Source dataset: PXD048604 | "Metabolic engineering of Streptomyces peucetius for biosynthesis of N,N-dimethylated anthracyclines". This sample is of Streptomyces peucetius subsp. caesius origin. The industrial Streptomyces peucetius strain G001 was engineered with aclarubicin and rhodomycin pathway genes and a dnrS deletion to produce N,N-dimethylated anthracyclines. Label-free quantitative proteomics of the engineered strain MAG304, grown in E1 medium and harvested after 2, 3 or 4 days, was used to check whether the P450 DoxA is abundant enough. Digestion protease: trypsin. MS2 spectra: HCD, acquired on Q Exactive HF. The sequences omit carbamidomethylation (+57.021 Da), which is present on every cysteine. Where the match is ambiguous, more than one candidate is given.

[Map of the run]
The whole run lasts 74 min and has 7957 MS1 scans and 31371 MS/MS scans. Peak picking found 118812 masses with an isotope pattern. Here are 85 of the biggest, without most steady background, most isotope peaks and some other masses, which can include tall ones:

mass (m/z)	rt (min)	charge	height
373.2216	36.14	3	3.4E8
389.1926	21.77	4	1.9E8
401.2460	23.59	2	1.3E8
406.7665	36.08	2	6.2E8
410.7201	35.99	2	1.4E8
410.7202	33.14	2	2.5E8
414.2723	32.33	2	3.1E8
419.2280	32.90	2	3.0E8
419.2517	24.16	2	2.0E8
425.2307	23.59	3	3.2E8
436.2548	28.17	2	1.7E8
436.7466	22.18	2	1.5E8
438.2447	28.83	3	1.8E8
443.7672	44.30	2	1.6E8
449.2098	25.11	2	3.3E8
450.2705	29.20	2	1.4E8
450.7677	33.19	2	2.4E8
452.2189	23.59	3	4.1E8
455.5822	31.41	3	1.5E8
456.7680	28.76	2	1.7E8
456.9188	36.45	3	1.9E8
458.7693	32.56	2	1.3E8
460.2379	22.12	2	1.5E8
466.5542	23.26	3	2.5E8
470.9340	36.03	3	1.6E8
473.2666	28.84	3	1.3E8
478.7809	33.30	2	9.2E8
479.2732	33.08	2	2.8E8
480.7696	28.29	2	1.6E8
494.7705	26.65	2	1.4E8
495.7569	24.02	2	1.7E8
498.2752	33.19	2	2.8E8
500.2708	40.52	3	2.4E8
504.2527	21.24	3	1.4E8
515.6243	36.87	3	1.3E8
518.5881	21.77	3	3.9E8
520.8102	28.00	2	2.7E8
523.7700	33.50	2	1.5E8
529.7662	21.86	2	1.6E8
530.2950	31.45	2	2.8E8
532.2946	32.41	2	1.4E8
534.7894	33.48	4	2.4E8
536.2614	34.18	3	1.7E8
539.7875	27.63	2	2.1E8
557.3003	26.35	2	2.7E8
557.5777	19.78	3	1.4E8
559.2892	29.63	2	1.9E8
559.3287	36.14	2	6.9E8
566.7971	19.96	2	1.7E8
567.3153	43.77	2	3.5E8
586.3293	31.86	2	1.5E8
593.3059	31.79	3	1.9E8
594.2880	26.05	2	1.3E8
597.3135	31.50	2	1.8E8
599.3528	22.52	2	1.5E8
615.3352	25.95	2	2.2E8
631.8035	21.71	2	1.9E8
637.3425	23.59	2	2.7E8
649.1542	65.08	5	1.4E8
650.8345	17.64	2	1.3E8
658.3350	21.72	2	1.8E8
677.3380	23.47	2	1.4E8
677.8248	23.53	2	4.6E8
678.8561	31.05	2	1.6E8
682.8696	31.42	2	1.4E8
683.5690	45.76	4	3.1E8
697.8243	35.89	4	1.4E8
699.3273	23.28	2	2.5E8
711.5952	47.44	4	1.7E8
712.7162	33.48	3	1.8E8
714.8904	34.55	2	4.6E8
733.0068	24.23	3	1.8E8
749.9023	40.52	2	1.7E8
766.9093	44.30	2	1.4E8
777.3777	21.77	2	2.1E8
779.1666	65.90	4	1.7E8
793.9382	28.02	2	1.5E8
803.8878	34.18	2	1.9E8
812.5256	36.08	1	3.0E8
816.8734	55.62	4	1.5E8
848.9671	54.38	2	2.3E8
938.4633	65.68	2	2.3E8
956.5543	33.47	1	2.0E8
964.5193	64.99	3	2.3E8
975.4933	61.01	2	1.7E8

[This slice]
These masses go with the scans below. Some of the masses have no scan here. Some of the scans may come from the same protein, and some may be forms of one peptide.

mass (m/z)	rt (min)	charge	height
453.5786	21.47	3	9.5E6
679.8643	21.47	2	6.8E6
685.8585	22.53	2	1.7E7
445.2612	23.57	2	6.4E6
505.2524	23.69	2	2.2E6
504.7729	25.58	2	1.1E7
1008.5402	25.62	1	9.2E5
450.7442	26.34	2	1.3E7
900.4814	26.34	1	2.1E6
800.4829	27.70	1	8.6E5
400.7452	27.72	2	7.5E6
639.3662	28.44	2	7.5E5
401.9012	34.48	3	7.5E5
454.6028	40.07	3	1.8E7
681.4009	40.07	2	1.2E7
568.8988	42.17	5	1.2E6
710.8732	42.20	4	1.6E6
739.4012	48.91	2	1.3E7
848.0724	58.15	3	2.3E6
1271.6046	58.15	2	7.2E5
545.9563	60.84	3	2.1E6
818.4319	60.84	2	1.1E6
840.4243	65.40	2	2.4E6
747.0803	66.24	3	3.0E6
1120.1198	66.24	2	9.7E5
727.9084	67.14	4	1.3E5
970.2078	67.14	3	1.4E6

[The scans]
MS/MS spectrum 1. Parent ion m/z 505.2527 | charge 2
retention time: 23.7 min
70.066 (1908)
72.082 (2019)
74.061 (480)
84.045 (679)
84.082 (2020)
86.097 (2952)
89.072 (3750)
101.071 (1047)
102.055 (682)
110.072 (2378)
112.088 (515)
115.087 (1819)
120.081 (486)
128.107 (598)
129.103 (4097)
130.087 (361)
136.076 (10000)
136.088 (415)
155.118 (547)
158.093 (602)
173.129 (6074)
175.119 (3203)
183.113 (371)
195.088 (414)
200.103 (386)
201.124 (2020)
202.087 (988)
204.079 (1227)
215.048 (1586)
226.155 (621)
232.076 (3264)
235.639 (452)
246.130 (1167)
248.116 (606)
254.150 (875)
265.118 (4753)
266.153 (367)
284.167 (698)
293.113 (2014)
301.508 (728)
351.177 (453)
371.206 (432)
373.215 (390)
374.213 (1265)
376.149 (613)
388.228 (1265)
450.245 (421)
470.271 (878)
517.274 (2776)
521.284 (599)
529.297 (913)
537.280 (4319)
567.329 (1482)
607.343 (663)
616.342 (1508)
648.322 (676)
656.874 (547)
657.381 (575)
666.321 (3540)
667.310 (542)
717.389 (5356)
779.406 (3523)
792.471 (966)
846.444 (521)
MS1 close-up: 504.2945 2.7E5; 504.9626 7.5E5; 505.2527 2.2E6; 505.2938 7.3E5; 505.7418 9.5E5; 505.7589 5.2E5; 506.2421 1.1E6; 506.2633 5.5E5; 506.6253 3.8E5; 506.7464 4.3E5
Fragment assignments: 175.119 [y1], 388.228 [y3], 517.274 [y4], 616.342 [y5], 717.389 [y6], 293.113 [b2], 158.093 [y1-NH3], 371.206 [y3-NH3], 376.149 [b3-H2O], 265.118 [a2], 72.082 [Imm-V], 74.061 [Imm-T], 84.045 [Imm-E-H2O], 102.055 [Imm-E], 112.088 [Imm-R-NH3], 136.076 [Imm-Y]
Match: YETVEVNR (99%)

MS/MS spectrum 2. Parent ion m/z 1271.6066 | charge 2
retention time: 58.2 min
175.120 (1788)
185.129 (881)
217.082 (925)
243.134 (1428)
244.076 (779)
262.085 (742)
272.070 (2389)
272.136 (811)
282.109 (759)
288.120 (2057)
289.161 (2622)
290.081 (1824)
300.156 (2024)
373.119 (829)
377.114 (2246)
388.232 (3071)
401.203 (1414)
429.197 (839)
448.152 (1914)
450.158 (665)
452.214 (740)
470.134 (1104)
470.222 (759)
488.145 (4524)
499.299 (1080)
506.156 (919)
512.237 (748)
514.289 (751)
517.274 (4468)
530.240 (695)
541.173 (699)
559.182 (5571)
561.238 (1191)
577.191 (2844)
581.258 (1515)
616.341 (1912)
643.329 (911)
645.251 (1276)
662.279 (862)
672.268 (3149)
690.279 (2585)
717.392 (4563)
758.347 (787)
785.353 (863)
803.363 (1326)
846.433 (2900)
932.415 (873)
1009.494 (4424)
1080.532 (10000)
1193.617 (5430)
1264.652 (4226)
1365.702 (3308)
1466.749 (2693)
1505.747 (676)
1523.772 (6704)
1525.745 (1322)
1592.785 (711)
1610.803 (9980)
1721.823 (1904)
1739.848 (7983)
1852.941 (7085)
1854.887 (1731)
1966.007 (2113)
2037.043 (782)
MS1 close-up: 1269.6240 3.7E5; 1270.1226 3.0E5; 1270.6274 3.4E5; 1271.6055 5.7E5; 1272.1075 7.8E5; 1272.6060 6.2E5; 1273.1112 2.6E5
Compared with scan 1, this peptide measures about 1532.71 Da heavier. Recurring here: that scan's y1, y3, y4, y5 and y6.
Fragment assignments: 175.120 [y1], 289.161 [y2], 388.232 [y3], 517.274 [y4], 616.341 [y5], 717.392 [y6], 846.433 [y7], 1009.494 [y8], 1080.532 [y9], 1193.617 [y10], 1264.652 [y11], 1365.702 [y12], 1466.749 [y13], 1523.772 [y14], 1610.803 [y15], 1739.848 [y16], 1852.941 [y17], 1966.007 [y18], 2037.043 [y19], 290.081 [b2], 506.156 [b4], 577.191 [b5], 690.279 [b6], 803.363 [b7], 932.415 [b8], 272.136 [y2-NH3], 1505.747 [y14-H2O], 1592.785 [y15-H2O], 1721.823 [y16-H2O], 272.070 [b2-H2O], 373.119 [b3-H2O], 488.145 [b4-H2O], 559.182 [b5-H2O], 672.268 [b6-H2O], 785.353 [b7-H2O], 262.085 [a2], 662.279 [a6], 185.129 [internal AL], 217.082 [internal TD], 243.134 [internal LE], 288.120 [internal TDA], 300.156 [internal DAL], 377.114 [internal CTD], 401.203 [internal TDAL], 448.152 [internal CTDA]
Match: ECTDALLESGTTAIAYETVEVNR (99%)

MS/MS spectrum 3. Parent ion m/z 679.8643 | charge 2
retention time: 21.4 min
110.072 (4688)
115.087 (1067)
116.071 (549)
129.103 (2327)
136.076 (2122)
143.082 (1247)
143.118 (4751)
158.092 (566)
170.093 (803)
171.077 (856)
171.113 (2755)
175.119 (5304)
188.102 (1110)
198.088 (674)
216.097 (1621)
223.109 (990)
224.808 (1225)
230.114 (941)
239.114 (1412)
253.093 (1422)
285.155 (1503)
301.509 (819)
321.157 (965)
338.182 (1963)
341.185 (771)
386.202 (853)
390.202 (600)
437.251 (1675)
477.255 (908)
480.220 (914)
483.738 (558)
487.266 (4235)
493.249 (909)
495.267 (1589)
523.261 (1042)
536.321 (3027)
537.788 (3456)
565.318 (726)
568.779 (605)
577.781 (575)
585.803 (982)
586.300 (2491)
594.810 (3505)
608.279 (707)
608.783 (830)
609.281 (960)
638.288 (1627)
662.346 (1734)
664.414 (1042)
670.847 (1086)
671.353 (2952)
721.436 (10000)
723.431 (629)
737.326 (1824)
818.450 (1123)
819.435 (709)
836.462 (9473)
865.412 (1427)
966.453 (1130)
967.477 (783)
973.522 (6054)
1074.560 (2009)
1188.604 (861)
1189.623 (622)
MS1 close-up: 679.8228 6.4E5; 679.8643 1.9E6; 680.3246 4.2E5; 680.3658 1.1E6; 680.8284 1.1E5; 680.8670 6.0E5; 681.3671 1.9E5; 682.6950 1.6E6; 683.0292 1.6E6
Fragment assignments: 175.119 [y1], 338.182 [y2], 437.251 [y3], 536.321 [y4], 664.414 [y5], 721.436 [y6], 836.462 [y7], 973.522 [y8], 487.266 [y8++], 1074.560 [y9], 537.788 [y9++], 1188.604 [y10], 594.810 [y10++], 171.113 [b2], 285.155 [b3], 386.202 [b4], 523.261 [b5], 638.288 [b6], 158.092 [y1-NH3], 321.157 [y2-NH3], 818.450 [y7-H2O], 819.435 [y7-NH3], 585.803 [y10-H2O++], 586.300 [y10-NH3++], 143.118 [a2], 495.267 [a5], 671.353 [p-NH3++], 188.102 [internal NT-CO], 198.088 [internal NT-H2O], 216.097 [internal NT], 239.114 [internal TH], 253.093 [internal HD], 110.072 [Imm-H], 136.076 [Imm-Y]
Match: GLNTHDGKVVYR (99%)

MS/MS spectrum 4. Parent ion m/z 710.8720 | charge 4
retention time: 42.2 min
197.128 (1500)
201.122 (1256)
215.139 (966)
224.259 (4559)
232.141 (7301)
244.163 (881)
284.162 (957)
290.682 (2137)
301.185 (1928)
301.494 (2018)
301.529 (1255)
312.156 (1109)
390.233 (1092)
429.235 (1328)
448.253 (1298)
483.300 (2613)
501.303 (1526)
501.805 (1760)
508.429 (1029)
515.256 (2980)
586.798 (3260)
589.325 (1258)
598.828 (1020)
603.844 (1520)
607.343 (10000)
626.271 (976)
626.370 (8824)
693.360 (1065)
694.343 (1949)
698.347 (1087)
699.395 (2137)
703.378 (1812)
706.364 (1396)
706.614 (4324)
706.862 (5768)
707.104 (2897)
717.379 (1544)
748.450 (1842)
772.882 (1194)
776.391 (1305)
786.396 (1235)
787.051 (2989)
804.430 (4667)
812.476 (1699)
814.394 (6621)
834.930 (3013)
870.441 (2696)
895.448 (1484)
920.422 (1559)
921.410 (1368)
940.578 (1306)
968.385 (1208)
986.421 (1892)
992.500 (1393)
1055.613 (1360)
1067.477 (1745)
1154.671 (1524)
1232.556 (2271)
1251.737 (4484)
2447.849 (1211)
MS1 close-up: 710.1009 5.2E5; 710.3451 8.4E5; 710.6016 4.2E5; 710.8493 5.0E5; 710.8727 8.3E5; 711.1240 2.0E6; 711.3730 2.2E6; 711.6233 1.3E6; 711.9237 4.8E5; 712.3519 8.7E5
Fragment assignments: 232.141 [y2], 515.256 [y5], 429.235 [y8++], 586.798 [y11++], 814.394 [y15++], 920.422 [y17++], 698.347 [y19+++], 895.448 [y25+++], 483.300 [b4], 290.682 [b5++], 748.450 [b7], 501.303 [b9++], 607.343 [b11++], 834.930 [b15++], 992.500 [b18++], 870.441 [b24+++], 598.828 [b11-NH3++], 706.364 [p-H2O++++], 706.614 [p-NH3++++], 501.805 [b9++ M+1], 706.862 [p-NH3++++ M+1]
Match: RVNLPPAPRPDGPWDVSEVSRPGEGR (90%)

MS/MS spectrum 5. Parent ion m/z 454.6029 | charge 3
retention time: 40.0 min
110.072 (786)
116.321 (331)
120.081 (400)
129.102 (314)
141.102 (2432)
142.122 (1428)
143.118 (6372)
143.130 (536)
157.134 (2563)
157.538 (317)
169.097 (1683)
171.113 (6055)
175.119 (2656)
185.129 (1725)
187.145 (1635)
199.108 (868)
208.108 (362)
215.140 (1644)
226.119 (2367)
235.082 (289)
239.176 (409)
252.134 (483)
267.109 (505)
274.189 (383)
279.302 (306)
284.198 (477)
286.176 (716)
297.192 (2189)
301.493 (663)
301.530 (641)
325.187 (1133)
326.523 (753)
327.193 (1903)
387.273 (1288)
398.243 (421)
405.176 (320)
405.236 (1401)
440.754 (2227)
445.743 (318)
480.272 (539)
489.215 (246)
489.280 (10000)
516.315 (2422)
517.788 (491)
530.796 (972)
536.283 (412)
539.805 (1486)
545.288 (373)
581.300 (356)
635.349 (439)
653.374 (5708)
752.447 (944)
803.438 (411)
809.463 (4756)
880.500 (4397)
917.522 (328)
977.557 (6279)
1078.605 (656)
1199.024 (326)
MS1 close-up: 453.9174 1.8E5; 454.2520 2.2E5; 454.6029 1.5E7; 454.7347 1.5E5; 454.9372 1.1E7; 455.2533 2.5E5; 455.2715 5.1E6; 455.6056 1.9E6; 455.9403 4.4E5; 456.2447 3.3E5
Fragment assignments: 175.119 [y1], 274.189 [y2], 387.273 [y3], 516.315 [y4], 653.374 [y5], 327.193 [y5++], 752.447 [y6], 809.463 [y7], 405.236 [y7++], 880.500 [y8], 440.754 [y8++], 977.557 [y9], 489.280 [y9++], 1078.605 [y10], 539.805 [y10++], 171.113 [b2], 284.198 [b3], 480.272 [y9-H2O++], 530.796 [y10-H2O++], 143.118 [a2], 141.102 [internal PA-CO], 157.134 [internal AI-CO], 169.097 [internal PA], 185.129 [internal AI], 187.145 [internal IT-CO], 199.108 [internal TP], 215.140 [internal IT], 226.119 [internal PAG], 267.109 [internal HE], 286.176 [internal AIT], 325.187 [internal PAGV], 110.072 [Imm-H]
Match: VAITPAGVHELVR (99%)

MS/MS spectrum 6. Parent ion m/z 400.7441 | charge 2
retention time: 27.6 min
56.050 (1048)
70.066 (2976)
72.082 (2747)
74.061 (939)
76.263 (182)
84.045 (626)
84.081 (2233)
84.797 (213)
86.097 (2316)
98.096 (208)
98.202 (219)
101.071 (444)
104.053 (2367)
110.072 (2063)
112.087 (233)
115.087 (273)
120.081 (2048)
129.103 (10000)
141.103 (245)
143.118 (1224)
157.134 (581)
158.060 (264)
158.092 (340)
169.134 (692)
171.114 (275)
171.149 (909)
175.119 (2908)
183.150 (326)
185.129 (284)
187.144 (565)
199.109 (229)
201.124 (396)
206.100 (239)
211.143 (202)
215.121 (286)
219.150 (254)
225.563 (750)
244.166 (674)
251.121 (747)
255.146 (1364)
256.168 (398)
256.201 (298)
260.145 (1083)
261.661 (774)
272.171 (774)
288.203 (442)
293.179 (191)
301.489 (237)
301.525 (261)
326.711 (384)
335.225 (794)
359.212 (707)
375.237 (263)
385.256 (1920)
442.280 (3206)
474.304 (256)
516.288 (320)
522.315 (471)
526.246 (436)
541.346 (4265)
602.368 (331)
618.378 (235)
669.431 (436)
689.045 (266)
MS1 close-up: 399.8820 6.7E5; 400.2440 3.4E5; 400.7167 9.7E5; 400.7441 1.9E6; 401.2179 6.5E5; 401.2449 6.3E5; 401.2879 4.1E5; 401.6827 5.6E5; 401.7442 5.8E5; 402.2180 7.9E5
Fragment assignments: 175.119 [y1], 272.171 [y2], 385.256 [y3], 442.280 [y4], 541.346 [y5], 335.225 [y6++], 260.145 [b2], 359.212 [b3], 158.092 [y1-NH3], 255.146 [y2-NH3], 326.711 [y6-NH3++], 143.118 [internal GI-CO], 171.114 [internal GI], 183.150 [internal IP-CO], 211.143 [internal IP], 70.066 [Imm-P], 72.082 [Imm-V], 84.081 [Imm-K-NH3], 86.097 [Imm-L/I], 104.053 [Imm-M], 112.087 [Imm-R-NH3]
Match: MKVGIPR (99%)

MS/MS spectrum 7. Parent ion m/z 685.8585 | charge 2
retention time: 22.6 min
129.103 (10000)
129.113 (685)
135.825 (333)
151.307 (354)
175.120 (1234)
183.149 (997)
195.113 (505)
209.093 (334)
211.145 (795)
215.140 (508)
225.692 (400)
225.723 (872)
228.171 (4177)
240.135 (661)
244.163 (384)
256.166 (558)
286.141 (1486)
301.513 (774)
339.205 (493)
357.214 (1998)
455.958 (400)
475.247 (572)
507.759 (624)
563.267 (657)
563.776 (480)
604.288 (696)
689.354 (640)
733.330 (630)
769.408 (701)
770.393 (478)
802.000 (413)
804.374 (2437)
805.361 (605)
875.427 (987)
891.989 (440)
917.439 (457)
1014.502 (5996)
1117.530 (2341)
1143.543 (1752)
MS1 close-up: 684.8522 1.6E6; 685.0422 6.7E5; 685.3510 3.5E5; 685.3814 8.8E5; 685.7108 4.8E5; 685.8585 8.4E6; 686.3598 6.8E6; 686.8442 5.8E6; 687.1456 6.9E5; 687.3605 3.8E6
Fragment assignments: 175.120 [y1], 475.247 [y3], 604.288 [y4], 733.330 [y5], 804.374 [y6], 917.439 [y7], 1014.502 [y8], 507.759 [y8++], 1143.543 [y9], 228.171 [b2], 357.214 [b3], 563.267 [y9-H2O++], 211.145 [b2-NH3], 339.205 [b3-H2O], 129.113 [Imm-R]
Match: VKEPIAEEYHR (99%)

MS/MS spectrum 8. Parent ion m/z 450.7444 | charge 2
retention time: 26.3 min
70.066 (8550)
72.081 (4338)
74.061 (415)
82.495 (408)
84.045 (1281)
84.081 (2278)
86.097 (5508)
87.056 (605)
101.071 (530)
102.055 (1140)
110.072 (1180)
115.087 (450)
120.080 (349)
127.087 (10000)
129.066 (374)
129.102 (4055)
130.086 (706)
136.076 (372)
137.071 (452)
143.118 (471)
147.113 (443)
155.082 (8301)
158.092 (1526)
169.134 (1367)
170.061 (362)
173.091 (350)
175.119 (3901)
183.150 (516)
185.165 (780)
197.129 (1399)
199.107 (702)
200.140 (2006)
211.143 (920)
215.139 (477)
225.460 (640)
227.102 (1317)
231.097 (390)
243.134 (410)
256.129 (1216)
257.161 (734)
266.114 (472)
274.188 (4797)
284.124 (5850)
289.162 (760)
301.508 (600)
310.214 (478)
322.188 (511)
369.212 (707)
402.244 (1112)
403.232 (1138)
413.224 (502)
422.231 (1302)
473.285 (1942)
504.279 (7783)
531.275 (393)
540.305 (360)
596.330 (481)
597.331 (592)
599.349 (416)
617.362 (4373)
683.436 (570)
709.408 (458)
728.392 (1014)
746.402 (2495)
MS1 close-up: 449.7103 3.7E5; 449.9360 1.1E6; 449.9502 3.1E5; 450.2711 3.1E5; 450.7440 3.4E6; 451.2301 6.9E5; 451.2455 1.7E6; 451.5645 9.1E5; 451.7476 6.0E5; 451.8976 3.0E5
Fragment assignments: 175.119 [y1], 274.188 [y2], 403.232 [y3], 504.279 [y4], 617.362 [y5], 746.402 [y6], 422.231 [y7++], 155.082 [b2], 284.124 [b3], 158.092 [y1-NH3], 257.161 [y2-NH3], 599.349 [y5-H2O], 728.392 [y6-H2O], 413.224 [y7-H2O++], 137.071 [b2-H2O], 266.114 [b3-H2O], 127.087 [a2], 256.129 [a3], 197.129 [internal IT-H2O], 199.107 [internal PE-CO], 215.139 [internal IT], 227.102 [internal PE], 231.097 [internal TE], 243.134 [internal EI], 70.066 [Imm-P], 72.081 [Imm-V], 74.061 [Imm-T], 84.045 [Imm-E-H2O], 86.097 [Imm-L/I], 102.055 [Imm-E]
Match: GPEITEVR (99%)

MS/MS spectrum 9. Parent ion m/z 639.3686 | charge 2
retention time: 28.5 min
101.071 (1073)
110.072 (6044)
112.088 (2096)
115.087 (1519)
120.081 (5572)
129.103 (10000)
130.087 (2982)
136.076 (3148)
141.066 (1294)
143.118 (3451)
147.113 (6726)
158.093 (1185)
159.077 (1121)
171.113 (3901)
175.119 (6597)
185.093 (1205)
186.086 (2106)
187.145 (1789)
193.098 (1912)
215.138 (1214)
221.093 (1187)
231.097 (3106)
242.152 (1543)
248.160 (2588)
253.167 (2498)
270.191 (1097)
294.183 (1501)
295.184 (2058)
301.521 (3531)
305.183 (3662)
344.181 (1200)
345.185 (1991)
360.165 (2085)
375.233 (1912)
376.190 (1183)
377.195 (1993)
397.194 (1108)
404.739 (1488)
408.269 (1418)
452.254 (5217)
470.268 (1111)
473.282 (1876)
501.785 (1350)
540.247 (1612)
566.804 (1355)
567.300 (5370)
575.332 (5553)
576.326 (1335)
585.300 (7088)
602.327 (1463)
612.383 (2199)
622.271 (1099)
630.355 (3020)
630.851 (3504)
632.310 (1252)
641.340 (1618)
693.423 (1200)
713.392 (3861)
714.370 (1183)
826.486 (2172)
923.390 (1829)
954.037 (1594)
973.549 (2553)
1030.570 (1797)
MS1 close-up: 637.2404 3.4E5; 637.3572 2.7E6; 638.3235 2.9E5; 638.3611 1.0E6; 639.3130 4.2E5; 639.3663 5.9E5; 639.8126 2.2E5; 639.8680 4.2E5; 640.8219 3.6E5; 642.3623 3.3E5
Fragment assignments: 147.113 [y1], 248.160 [y2], 305.183 [y3], 452.254 [y4], 693.423 [y6], 404.739 [y7++], 270.191 [b2], 470.268 [b4], 585.300 [b5], 713.392 [b6], 826.486 [b7], 973.549 [b8], 1030.570 [b9], 129.103 [y1-H2O], 130.087 [y1-NH3], 253.167 [b2-NH3], 630.355 [p-H2O++], 630.851 [p-NH3++], 112.088 [Imm-R-NH3], 120.081 [Imm-F]
Match: LREADKIFGTK (99%)

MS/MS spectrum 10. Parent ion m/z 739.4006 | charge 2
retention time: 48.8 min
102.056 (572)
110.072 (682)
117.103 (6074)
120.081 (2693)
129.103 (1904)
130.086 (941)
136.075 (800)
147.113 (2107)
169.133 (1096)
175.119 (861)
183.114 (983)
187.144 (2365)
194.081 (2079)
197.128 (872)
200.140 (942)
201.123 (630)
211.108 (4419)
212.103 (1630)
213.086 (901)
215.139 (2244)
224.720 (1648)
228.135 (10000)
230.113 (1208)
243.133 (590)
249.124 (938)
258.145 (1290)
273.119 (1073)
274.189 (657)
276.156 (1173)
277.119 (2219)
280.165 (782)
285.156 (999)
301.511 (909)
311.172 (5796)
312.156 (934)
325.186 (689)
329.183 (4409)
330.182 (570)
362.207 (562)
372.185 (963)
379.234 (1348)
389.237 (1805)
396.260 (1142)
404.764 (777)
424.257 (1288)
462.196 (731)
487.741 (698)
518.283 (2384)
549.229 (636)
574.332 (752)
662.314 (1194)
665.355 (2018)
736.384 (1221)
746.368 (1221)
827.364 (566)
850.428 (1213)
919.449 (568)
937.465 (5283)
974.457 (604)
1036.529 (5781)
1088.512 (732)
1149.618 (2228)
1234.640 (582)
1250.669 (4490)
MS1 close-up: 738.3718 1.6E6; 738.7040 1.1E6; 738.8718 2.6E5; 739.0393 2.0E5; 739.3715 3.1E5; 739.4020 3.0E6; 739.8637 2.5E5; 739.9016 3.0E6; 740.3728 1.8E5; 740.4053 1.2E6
Fragment assignments: 147.113 [y1], 276.156 [y2], 389.237 [y3], 518.283 [y4], 665.355 [y5], 736.384 [y6], 850.428 [y7], 937.465 [y8], 1036.529 [y9], 1149.618 [y10], 1250.669 [y11], 228.135 [b2], 329.183 [b3], 129.103 [y1-H2O], 130.086 [y1-NH3], 258.145 [y2-H2O], 919.449 [y8-H2O], 211.108 [b2-NH3], 311.172 [b3-H2O], 312.156 [b3-NH3], 424.257 [b4-H2O], 200.140 [a2], 187.144 [internal TI-CO], 197.128 [internal TI-H2O], 212.103 [internal QT-H2O], 215.139 [internal TI], 230.113 [internal QT], 243.133 [internal EL], 249.124 [internal FE-CO], 273.119 [internal SNA], 277.119 [internal FE], 462.196 [internal NAFE], 102.056 [Imm-E], 120.081 [Imm-F]
Match: VQTIVSNAFELEK (99%)

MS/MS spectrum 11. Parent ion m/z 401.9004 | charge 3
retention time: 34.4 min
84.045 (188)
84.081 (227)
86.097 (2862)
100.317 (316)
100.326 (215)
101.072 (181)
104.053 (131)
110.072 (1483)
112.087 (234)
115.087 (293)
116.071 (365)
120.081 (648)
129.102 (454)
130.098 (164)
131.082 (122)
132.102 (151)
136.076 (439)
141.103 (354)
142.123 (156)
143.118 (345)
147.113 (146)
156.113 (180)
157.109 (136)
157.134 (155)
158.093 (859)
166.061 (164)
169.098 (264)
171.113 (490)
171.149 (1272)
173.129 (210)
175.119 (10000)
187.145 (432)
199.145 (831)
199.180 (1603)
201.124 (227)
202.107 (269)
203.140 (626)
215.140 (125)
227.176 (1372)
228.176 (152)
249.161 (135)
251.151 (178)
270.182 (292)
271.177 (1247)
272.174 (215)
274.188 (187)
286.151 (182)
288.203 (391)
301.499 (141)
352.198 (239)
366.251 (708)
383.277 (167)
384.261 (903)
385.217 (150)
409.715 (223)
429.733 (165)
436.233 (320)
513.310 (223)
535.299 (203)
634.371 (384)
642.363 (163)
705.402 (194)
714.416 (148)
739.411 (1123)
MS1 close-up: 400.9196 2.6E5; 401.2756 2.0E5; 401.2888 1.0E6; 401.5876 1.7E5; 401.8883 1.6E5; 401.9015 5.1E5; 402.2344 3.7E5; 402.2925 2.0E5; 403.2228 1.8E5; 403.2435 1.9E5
Fragment assignments: 175.119 [y1], 272.174 [y2], 513.310 [y5], 642.363 [y6], 739.411 [y7], 215.140 [b2], 157.109 [y1-H2O], 158.093 [y1-NH3], 429.733 [y8-H2O++], 187.145 [a2], 141.103 [internal AP-CO], 143.118 [internal GL-CO], 169.098 [internal AP], 171.113 [internal GL], 251.151 [internal LH], 352.198 [internal TLH], 84.045 [Imm-E-H2O], 86.097 [Imm-L/I], 110.072 [Imm-H], 112.087 [Imm-R-NH3]
Match: ITLHPEGLAPR (50%); LTLHPEGLAPR (50%)
I/L variants: identical fragment masses.

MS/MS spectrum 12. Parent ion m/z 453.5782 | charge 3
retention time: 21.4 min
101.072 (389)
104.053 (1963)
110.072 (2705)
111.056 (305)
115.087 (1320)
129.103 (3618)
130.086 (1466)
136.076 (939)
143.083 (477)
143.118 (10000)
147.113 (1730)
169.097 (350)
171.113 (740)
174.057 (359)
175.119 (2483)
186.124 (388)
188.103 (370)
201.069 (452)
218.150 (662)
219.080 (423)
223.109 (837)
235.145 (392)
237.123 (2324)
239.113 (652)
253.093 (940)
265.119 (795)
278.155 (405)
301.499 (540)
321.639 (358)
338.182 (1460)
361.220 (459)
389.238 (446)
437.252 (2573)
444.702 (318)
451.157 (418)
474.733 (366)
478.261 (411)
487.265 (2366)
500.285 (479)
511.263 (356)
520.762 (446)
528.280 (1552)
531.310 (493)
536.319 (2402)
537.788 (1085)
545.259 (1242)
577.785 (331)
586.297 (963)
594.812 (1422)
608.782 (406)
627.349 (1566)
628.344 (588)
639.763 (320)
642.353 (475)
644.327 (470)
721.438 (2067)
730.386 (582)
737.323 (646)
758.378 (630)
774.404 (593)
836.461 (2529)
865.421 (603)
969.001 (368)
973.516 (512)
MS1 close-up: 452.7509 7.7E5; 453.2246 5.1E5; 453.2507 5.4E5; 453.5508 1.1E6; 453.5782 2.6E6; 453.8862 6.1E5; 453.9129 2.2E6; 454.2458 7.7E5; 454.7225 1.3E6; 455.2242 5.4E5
The same neutral mass as scan 3, in a different charge state and at about the same time. The peaks in common include that scan's y3, y4, y6, y7, y8, y8++, y9++ and y10++.
Fragment assignments: 175.119 [y1], 338.182 [y2], 437.252 [y3], 536.319 [y4], 721.438 [y6], 361.220 [y6++], 836.461 [y7], 973.516 [y8], 487.265 [y8++], 537.788 [y9++], 594.812 [y10++], 171.113 [b2], 478.261 [y8-H2O++], 586.297 [y10-NH3++], 642.353 [y11-H2O++], 143.118 [a2], 186.124 [internal GK], 239.113 [internal TH], 253.093 [internal HD], 110.072 [Imm-H], 136.076 [Imm-Y]
Match: GLNTHDGKVVYR (99%)

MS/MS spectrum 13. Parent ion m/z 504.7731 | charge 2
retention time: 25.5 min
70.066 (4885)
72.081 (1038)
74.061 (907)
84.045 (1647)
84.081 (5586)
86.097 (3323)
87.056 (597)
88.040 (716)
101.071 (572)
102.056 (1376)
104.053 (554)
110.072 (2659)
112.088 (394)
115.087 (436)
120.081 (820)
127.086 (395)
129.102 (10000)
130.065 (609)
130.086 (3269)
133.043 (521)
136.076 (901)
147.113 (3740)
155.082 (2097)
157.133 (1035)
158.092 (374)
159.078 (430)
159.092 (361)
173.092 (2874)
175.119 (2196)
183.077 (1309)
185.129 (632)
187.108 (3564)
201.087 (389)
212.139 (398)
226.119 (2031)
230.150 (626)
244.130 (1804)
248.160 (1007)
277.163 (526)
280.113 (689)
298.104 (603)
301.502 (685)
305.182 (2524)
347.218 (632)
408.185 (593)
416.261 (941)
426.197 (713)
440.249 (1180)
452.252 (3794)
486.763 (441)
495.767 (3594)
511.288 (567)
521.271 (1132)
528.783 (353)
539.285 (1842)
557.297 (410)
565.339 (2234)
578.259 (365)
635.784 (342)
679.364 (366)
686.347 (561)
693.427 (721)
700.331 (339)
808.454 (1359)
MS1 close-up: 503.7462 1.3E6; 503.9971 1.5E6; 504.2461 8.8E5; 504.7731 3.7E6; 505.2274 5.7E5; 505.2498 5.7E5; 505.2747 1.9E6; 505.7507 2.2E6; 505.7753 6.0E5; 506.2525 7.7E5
Against scan 9, the neutral mass is about 269.19 Da lighter. Recurring here: scan 9's y1, y2, y3, y4 and y6. Shifted by that mass: scan 9's b7 to 557.297 (b5 here).
Fragment assignments: 147.113 [y1], 248.160 [y2], 305.182 [y3], 452.252 [y4], 565.339 [y5], 693.427 [y6], 347.218 [y6++], 808.454 [y7], 440.249 [y8++], 201.087 [b2], 557.297 [b5], 129.102 [y1-H2O], 130.086 [y1-NH3], 230.150 [y2-H2O], 183.077 [b2-H2O], 298.104 [b3-H2O], 426.197 [b4-H2O], 539.285 [b5-H2O], 686.347 [b6-H2O], 102.056 [a1], 173.092 [a2], 495.767 [p-H2O++], 159.078 [internal GT], 244.130 [internal DK], 74.061 [Imm-T], 84.045 [Imm-E-H2O], 84.081 [Imm-K-NH3], 86.097 [Imm-L/I], 88.040 [Imm-D], 120.081 [Imm-F]
Match: EADKIFGTK (99%)

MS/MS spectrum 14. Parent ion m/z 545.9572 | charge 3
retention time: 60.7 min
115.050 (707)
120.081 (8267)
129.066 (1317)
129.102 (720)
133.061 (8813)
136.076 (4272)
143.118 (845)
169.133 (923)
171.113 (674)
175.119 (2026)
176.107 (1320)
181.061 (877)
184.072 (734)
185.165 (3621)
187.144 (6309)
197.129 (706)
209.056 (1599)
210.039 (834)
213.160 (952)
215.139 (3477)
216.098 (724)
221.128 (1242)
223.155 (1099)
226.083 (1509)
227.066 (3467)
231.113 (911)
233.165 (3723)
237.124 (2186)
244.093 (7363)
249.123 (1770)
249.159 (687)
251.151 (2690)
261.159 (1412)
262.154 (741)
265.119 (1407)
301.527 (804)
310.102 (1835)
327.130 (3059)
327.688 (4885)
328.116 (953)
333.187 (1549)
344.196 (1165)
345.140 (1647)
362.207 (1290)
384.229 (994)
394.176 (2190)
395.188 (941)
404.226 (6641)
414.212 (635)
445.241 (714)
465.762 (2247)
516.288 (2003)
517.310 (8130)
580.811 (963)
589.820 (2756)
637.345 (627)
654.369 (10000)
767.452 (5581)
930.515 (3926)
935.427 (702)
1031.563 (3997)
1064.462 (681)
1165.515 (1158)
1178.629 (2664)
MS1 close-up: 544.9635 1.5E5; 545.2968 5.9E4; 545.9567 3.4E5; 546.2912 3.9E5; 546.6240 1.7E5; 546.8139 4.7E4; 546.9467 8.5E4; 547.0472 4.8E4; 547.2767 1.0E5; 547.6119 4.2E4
Fragment assignments: 175.119 [y1], 262.154 [y2], 333.187 [y3], 404.226 [y4], 517.310 [y5], 654.369 [y6], 327.688 [y6++], 767.452 [y7], 384.229 [y7++], 930.515 [y8], 465.762 [y8++], 1031.563 [y9], 516.288 [y9++], 1178.629 [y10], 589.820 [y10++], 244.093 [b2], 345.140 [b3], 637.345 [y6-NH3], 580.811 [y10-H2O++], 226.083 [b2-H2O], 227.066 [b2-NH3], 327.130 [b3-H2O], 328.116 [b3-NH3], 216.098 [a2], 187.144 [internal TL-CO], 197.129 [internal TL-H2O], 215.139 [internal TL], 221.128 [internal FT-CO], 223.155 [internal LH-CO], 231.113 [internal FT-H2O], 233.165 [internal LF-CO], 237.124 [internal TY-CO], 249.123 [internal FT], 251.151 [internal LH], 261.159 [internal LF], 265.119 [internal TY], 344.196 [internal TLF-H2O], 362.207 [internal TLF], 414.212 [internal YLH], 120.081 [Imm-F], 136.076 [Imm-Y]
Match: DQTLFTYLHLAASR (99%)

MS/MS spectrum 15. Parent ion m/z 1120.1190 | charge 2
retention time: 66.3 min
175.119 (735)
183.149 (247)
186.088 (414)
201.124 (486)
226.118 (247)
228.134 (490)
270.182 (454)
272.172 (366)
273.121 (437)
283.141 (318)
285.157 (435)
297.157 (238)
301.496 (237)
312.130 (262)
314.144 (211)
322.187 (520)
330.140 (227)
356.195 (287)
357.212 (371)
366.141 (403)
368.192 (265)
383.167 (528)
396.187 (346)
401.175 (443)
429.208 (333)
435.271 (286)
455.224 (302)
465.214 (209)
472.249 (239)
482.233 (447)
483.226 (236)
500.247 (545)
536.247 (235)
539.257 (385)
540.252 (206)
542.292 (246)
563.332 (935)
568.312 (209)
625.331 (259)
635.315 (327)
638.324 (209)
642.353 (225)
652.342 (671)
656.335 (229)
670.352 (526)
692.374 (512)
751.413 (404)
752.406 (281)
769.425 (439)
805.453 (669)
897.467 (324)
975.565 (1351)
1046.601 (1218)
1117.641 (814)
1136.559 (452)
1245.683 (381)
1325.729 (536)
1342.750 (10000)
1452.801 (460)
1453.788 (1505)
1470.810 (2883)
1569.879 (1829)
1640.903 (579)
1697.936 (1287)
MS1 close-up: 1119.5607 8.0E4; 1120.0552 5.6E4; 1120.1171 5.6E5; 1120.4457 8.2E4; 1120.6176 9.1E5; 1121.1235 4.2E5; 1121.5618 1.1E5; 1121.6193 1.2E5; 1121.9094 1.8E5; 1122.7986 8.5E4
Fragment assignments: 175.119 [y1], 322.187 [y2], 435.271 [y3], 563.332 [y4], 692.374 [y5], 805.453 [y6], 975.565 [y8], 1046.601 [y9], 1117.641 [y10], 1245.683 [y11], 1342.750 [y12], 1470.810 [y13], 1569.879 [y14], 1640.903 [y15], 1697.936 [y16], 270.182 [b3], 357.212 [b4], 542.292 [b6], 670.352 [b8], 769.425 [b9], 1325.729 [y12-NH3], 1452.801 [y13-H2O], 1453.788 [y13-NH3], 652.342 [b8-H2O], 751.413 [b9-H2O], 642.353 [a8], 186.088 [internal GQ], 201.124 [internal IS], 226.118 [internal QP], 228.134 [internal VQ], 273.121 [internal SGQ], 297.157 [internal PQA], 314.144 [internal GQGA], 330.140 [internal SGQG], 356.195 [internal QGAV], 368.192 [internal PQAA]
Match: GVISGQGAVQPQAAGLLEQIFR (99%)

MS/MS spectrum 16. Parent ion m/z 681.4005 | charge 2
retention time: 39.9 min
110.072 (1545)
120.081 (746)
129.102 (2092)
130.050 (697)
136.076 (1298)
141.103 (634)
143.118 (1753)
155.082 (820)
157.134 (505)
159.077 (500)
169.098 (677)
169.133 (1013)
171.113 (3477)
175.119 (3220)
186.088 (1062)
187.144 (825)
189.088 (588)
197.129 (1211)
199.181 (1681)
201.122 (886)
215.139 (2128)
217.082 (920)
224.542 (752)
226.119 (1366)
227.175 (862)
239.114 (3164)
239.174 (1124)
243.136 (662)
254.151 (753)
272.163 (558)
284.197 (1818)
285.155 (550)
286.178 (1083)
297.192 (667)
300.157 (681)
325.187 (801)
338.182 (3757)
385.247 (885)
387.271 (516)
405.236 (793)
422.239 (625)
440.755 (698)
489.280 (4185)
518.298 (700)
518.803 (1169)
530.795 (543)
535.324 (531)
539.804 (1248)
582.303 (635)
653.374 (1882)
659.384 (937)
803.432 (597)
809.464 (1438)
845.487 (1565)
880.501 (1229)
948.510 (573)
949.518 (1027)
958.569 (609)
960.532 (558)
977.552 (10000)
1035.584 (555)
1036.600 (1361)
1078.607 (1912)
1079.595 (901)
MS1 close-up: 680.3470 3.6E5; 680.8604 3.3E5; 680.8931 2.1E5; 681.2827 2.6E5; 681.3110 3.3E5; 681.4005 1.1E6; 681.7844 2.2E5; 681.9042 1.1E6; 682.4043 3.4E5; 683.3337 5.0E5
Same neutral mass as scan 5, in a different charge state and at about the same time. The peaks in common include that scan's y7, y7++, y8, y8++, y9, y9++, y10 and y10++.
Fragment assignments: 175.119 [y1], 387.271 [y3], 653.374 [y5], 809.464 [y7], 405.236 [y7++], 880.501 [y8], 440.755 [y8++], 977.552 [y9], 489.280 [y9++], 1078.607 [y10], 539.804 [y10++], 171.113 [b2], 284.197 [b3], 385.247 [b4], 960.532 [y9-NH3], 530.795 [y10-H2O++], 535.324 [b6-H2O], 143.118 [a2], 141.103 [internal PA-CO], 169.098 [internal PA], 187.144 [internal IT-CO], 197.129 [internal IT-H2O], 215.139 [internal IT], 226.119 [internal PAG], 243.136 [internal EL], 286.178 [internal AIT], 325.187 [internal PAGV], 110.072 [Imm-H]
Match: VAITPAGVHELVR (99%)

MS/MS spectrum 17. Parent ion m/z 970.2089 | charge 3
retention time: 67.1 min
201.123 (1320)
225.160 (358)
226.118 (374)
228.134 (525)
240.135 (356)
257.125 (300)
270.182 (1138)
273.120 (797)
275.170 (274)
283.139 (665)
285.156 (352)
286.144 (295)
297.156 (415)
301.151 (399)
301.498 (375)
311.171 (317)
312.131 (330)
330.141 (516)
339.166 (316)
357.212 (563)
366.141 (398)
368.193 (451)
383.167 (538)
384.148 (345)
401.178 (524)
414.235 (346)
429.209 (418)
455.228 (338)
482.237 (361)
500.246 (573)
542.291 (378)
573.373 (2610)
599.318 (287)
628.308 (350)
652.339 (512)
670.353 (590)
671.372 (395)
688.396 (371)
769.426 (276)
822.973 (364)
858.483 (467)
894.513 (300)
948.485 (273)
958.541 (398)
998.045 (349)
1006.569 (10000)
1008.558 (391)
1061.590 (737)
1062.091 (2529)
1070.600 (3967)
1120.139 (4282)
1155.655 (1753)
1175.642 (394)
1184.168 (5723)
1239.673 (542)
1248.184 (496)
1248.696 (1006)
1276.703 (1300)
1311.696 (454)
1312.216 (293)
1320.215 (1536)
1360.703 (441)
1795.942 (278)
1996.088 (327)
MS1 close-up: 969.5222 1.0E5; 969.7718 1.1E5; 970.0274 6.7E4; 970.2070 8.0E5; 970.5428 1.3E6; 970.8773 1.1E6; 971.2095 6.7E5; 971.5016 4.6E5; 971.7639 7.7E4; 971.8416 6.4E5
Relative to scan 15, this peptide measures about 669.38 Da heavier. Recurring here: scan 15's b3, b4, b6, b8 and b9.
Fragment assignments: 573.373 [y5], 688.396 [y6], 822.973 [y14++], 858.483 [y15++], 1006.569 [y18++], 1070.600 [y19++], 1120.139 [y20++], 1155.655 [y21++], 1184.168 [y22++], 1248.184 [y23++], 1276.703 [y24++], 1320.215 [y25++], 270.182 [b3], 357.212 [b4], 414.235 [b5], 542.291 [b6], 599.318 [b7], 670.353 [b8], 769.426 [b9], 671.372 [y6-NH3], 998.045 [y18-NH3++], 1061.590 [y19-H2O++], 1062.091 [y19-NH3++], 1175.642 [y22-NH3++], 1239.673 [y23-NH3++], 1311.696 [y25-NH3++], 652.339 [b8-H2O], 201.123 [internal IS], 226.118 [internal QP], 228.134 [internal VQ], 257.125 [internal QGA], 273.120 [internal SGQ], 297.156 [internal PQA], 330.141 [internal SGQG], 368.193 [internal PQAA], 1248.696 [y23++ M+1]
Match: GVISGQGAVQPQAAGLLEQIFRDTVVVR (90%)

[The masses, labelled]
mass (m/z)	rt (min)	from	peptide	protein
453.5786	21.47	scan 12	GLNTHDGKVVYR	ald
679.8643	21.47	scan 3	GLNTHDGKVVYR	ald
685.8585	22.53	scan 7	VKEPIAEEYHR	ald
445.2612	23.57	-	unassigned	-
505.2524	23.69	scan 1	YETVEVNR	ald
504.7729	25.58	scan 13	EADKIFGTK	ald
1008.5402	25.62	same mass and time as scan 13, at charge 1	EADKIFGTK	ald
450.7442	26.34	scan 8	GPEITEVR	DUF3710 domain-containing protein (A0ABY6IG91)
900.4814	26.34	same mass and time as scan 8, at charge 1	GPEITEVR	DUF3710 domain-containing protein (A0ABY6IG91)
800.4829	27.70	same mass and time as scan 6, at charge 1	MKVGIPR	ald
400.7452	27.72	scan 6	MKVGIPR	ald
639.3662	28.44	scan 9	LREADKIFGTK	ald
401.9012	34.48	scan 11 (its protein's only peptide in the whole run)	ITLHPEGLAPR (I or L uncertain)	Helix-turn-helix transcriptional regulator (A0ABY6IFK7) (rests on one peptide)
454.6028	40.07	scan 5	VAITPAGVHELVR	ald
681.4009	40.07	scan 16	VAITPAGVHELVR	ald
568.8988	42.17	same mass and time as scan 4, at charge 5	RVNLPPAPRPDGPWDVSEVSRPGEGR	DUF3710 domain-containing protein (A0ABY6IG91)
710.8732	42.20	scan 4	RVNLPPAPRPDGPWDVSEVSRPGEGR	DUF3710 domain-containing protein (A0ABY6IG91)
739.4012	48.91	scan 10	VQTIVSNAFELEK	ald
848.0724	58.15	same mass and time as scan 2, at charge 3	ECTDALLESGTTAIAYETVEVNR	ald
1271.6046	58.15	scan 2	ECTDALLESGTTAIAYETVEVNR	ald
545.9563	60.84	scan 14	DQTLFTYLHLAASR	ald
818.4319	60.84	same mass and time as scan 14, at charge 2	DQTLFTYLHLAASR	ald
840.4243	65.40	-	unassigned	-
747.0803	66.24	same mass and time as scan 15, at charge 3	GVISGQGAVQPQAAGLLEQIFR	DUF3710 domain-containing protein (A0ABY6IG91)
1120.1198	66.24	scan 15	GVISGQGAVQPQAAGLLEQIFR	DUF3710 domain-containing protein (A0ABY6IG91)
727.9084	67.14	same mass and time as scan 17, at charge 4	GVISGQGAVQPQAAGLLEQIFRDTVVVR	DUF3710 domain-containing protein (A0ABY6IG91)
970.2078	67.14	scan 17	GVISGQGAVQPQAAGLLEQIFRDTVVVR	DUF3710 domain-containing protein (A0ABY6IG91)

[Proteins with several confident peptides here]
- Scans 1, 2, 3, 5, 6, 7, 9, 10, 12, 13, 14 and 16: 10 peptides of Alanine dehydrogenase (ald, A0ABY6IHQ3). These scans cover residues 1-7, 16-28, 74-84, 88-124, 203-226 and 341-352 of its 370 residues.
- Scans 4, 8, 15 and 17: 4 peptides of DUF3710 domain-containing protein (OGH68_28015, A0ABY6IG91). These scans cover residues 38-63, 175-202 and 248-255 of its 255 residues.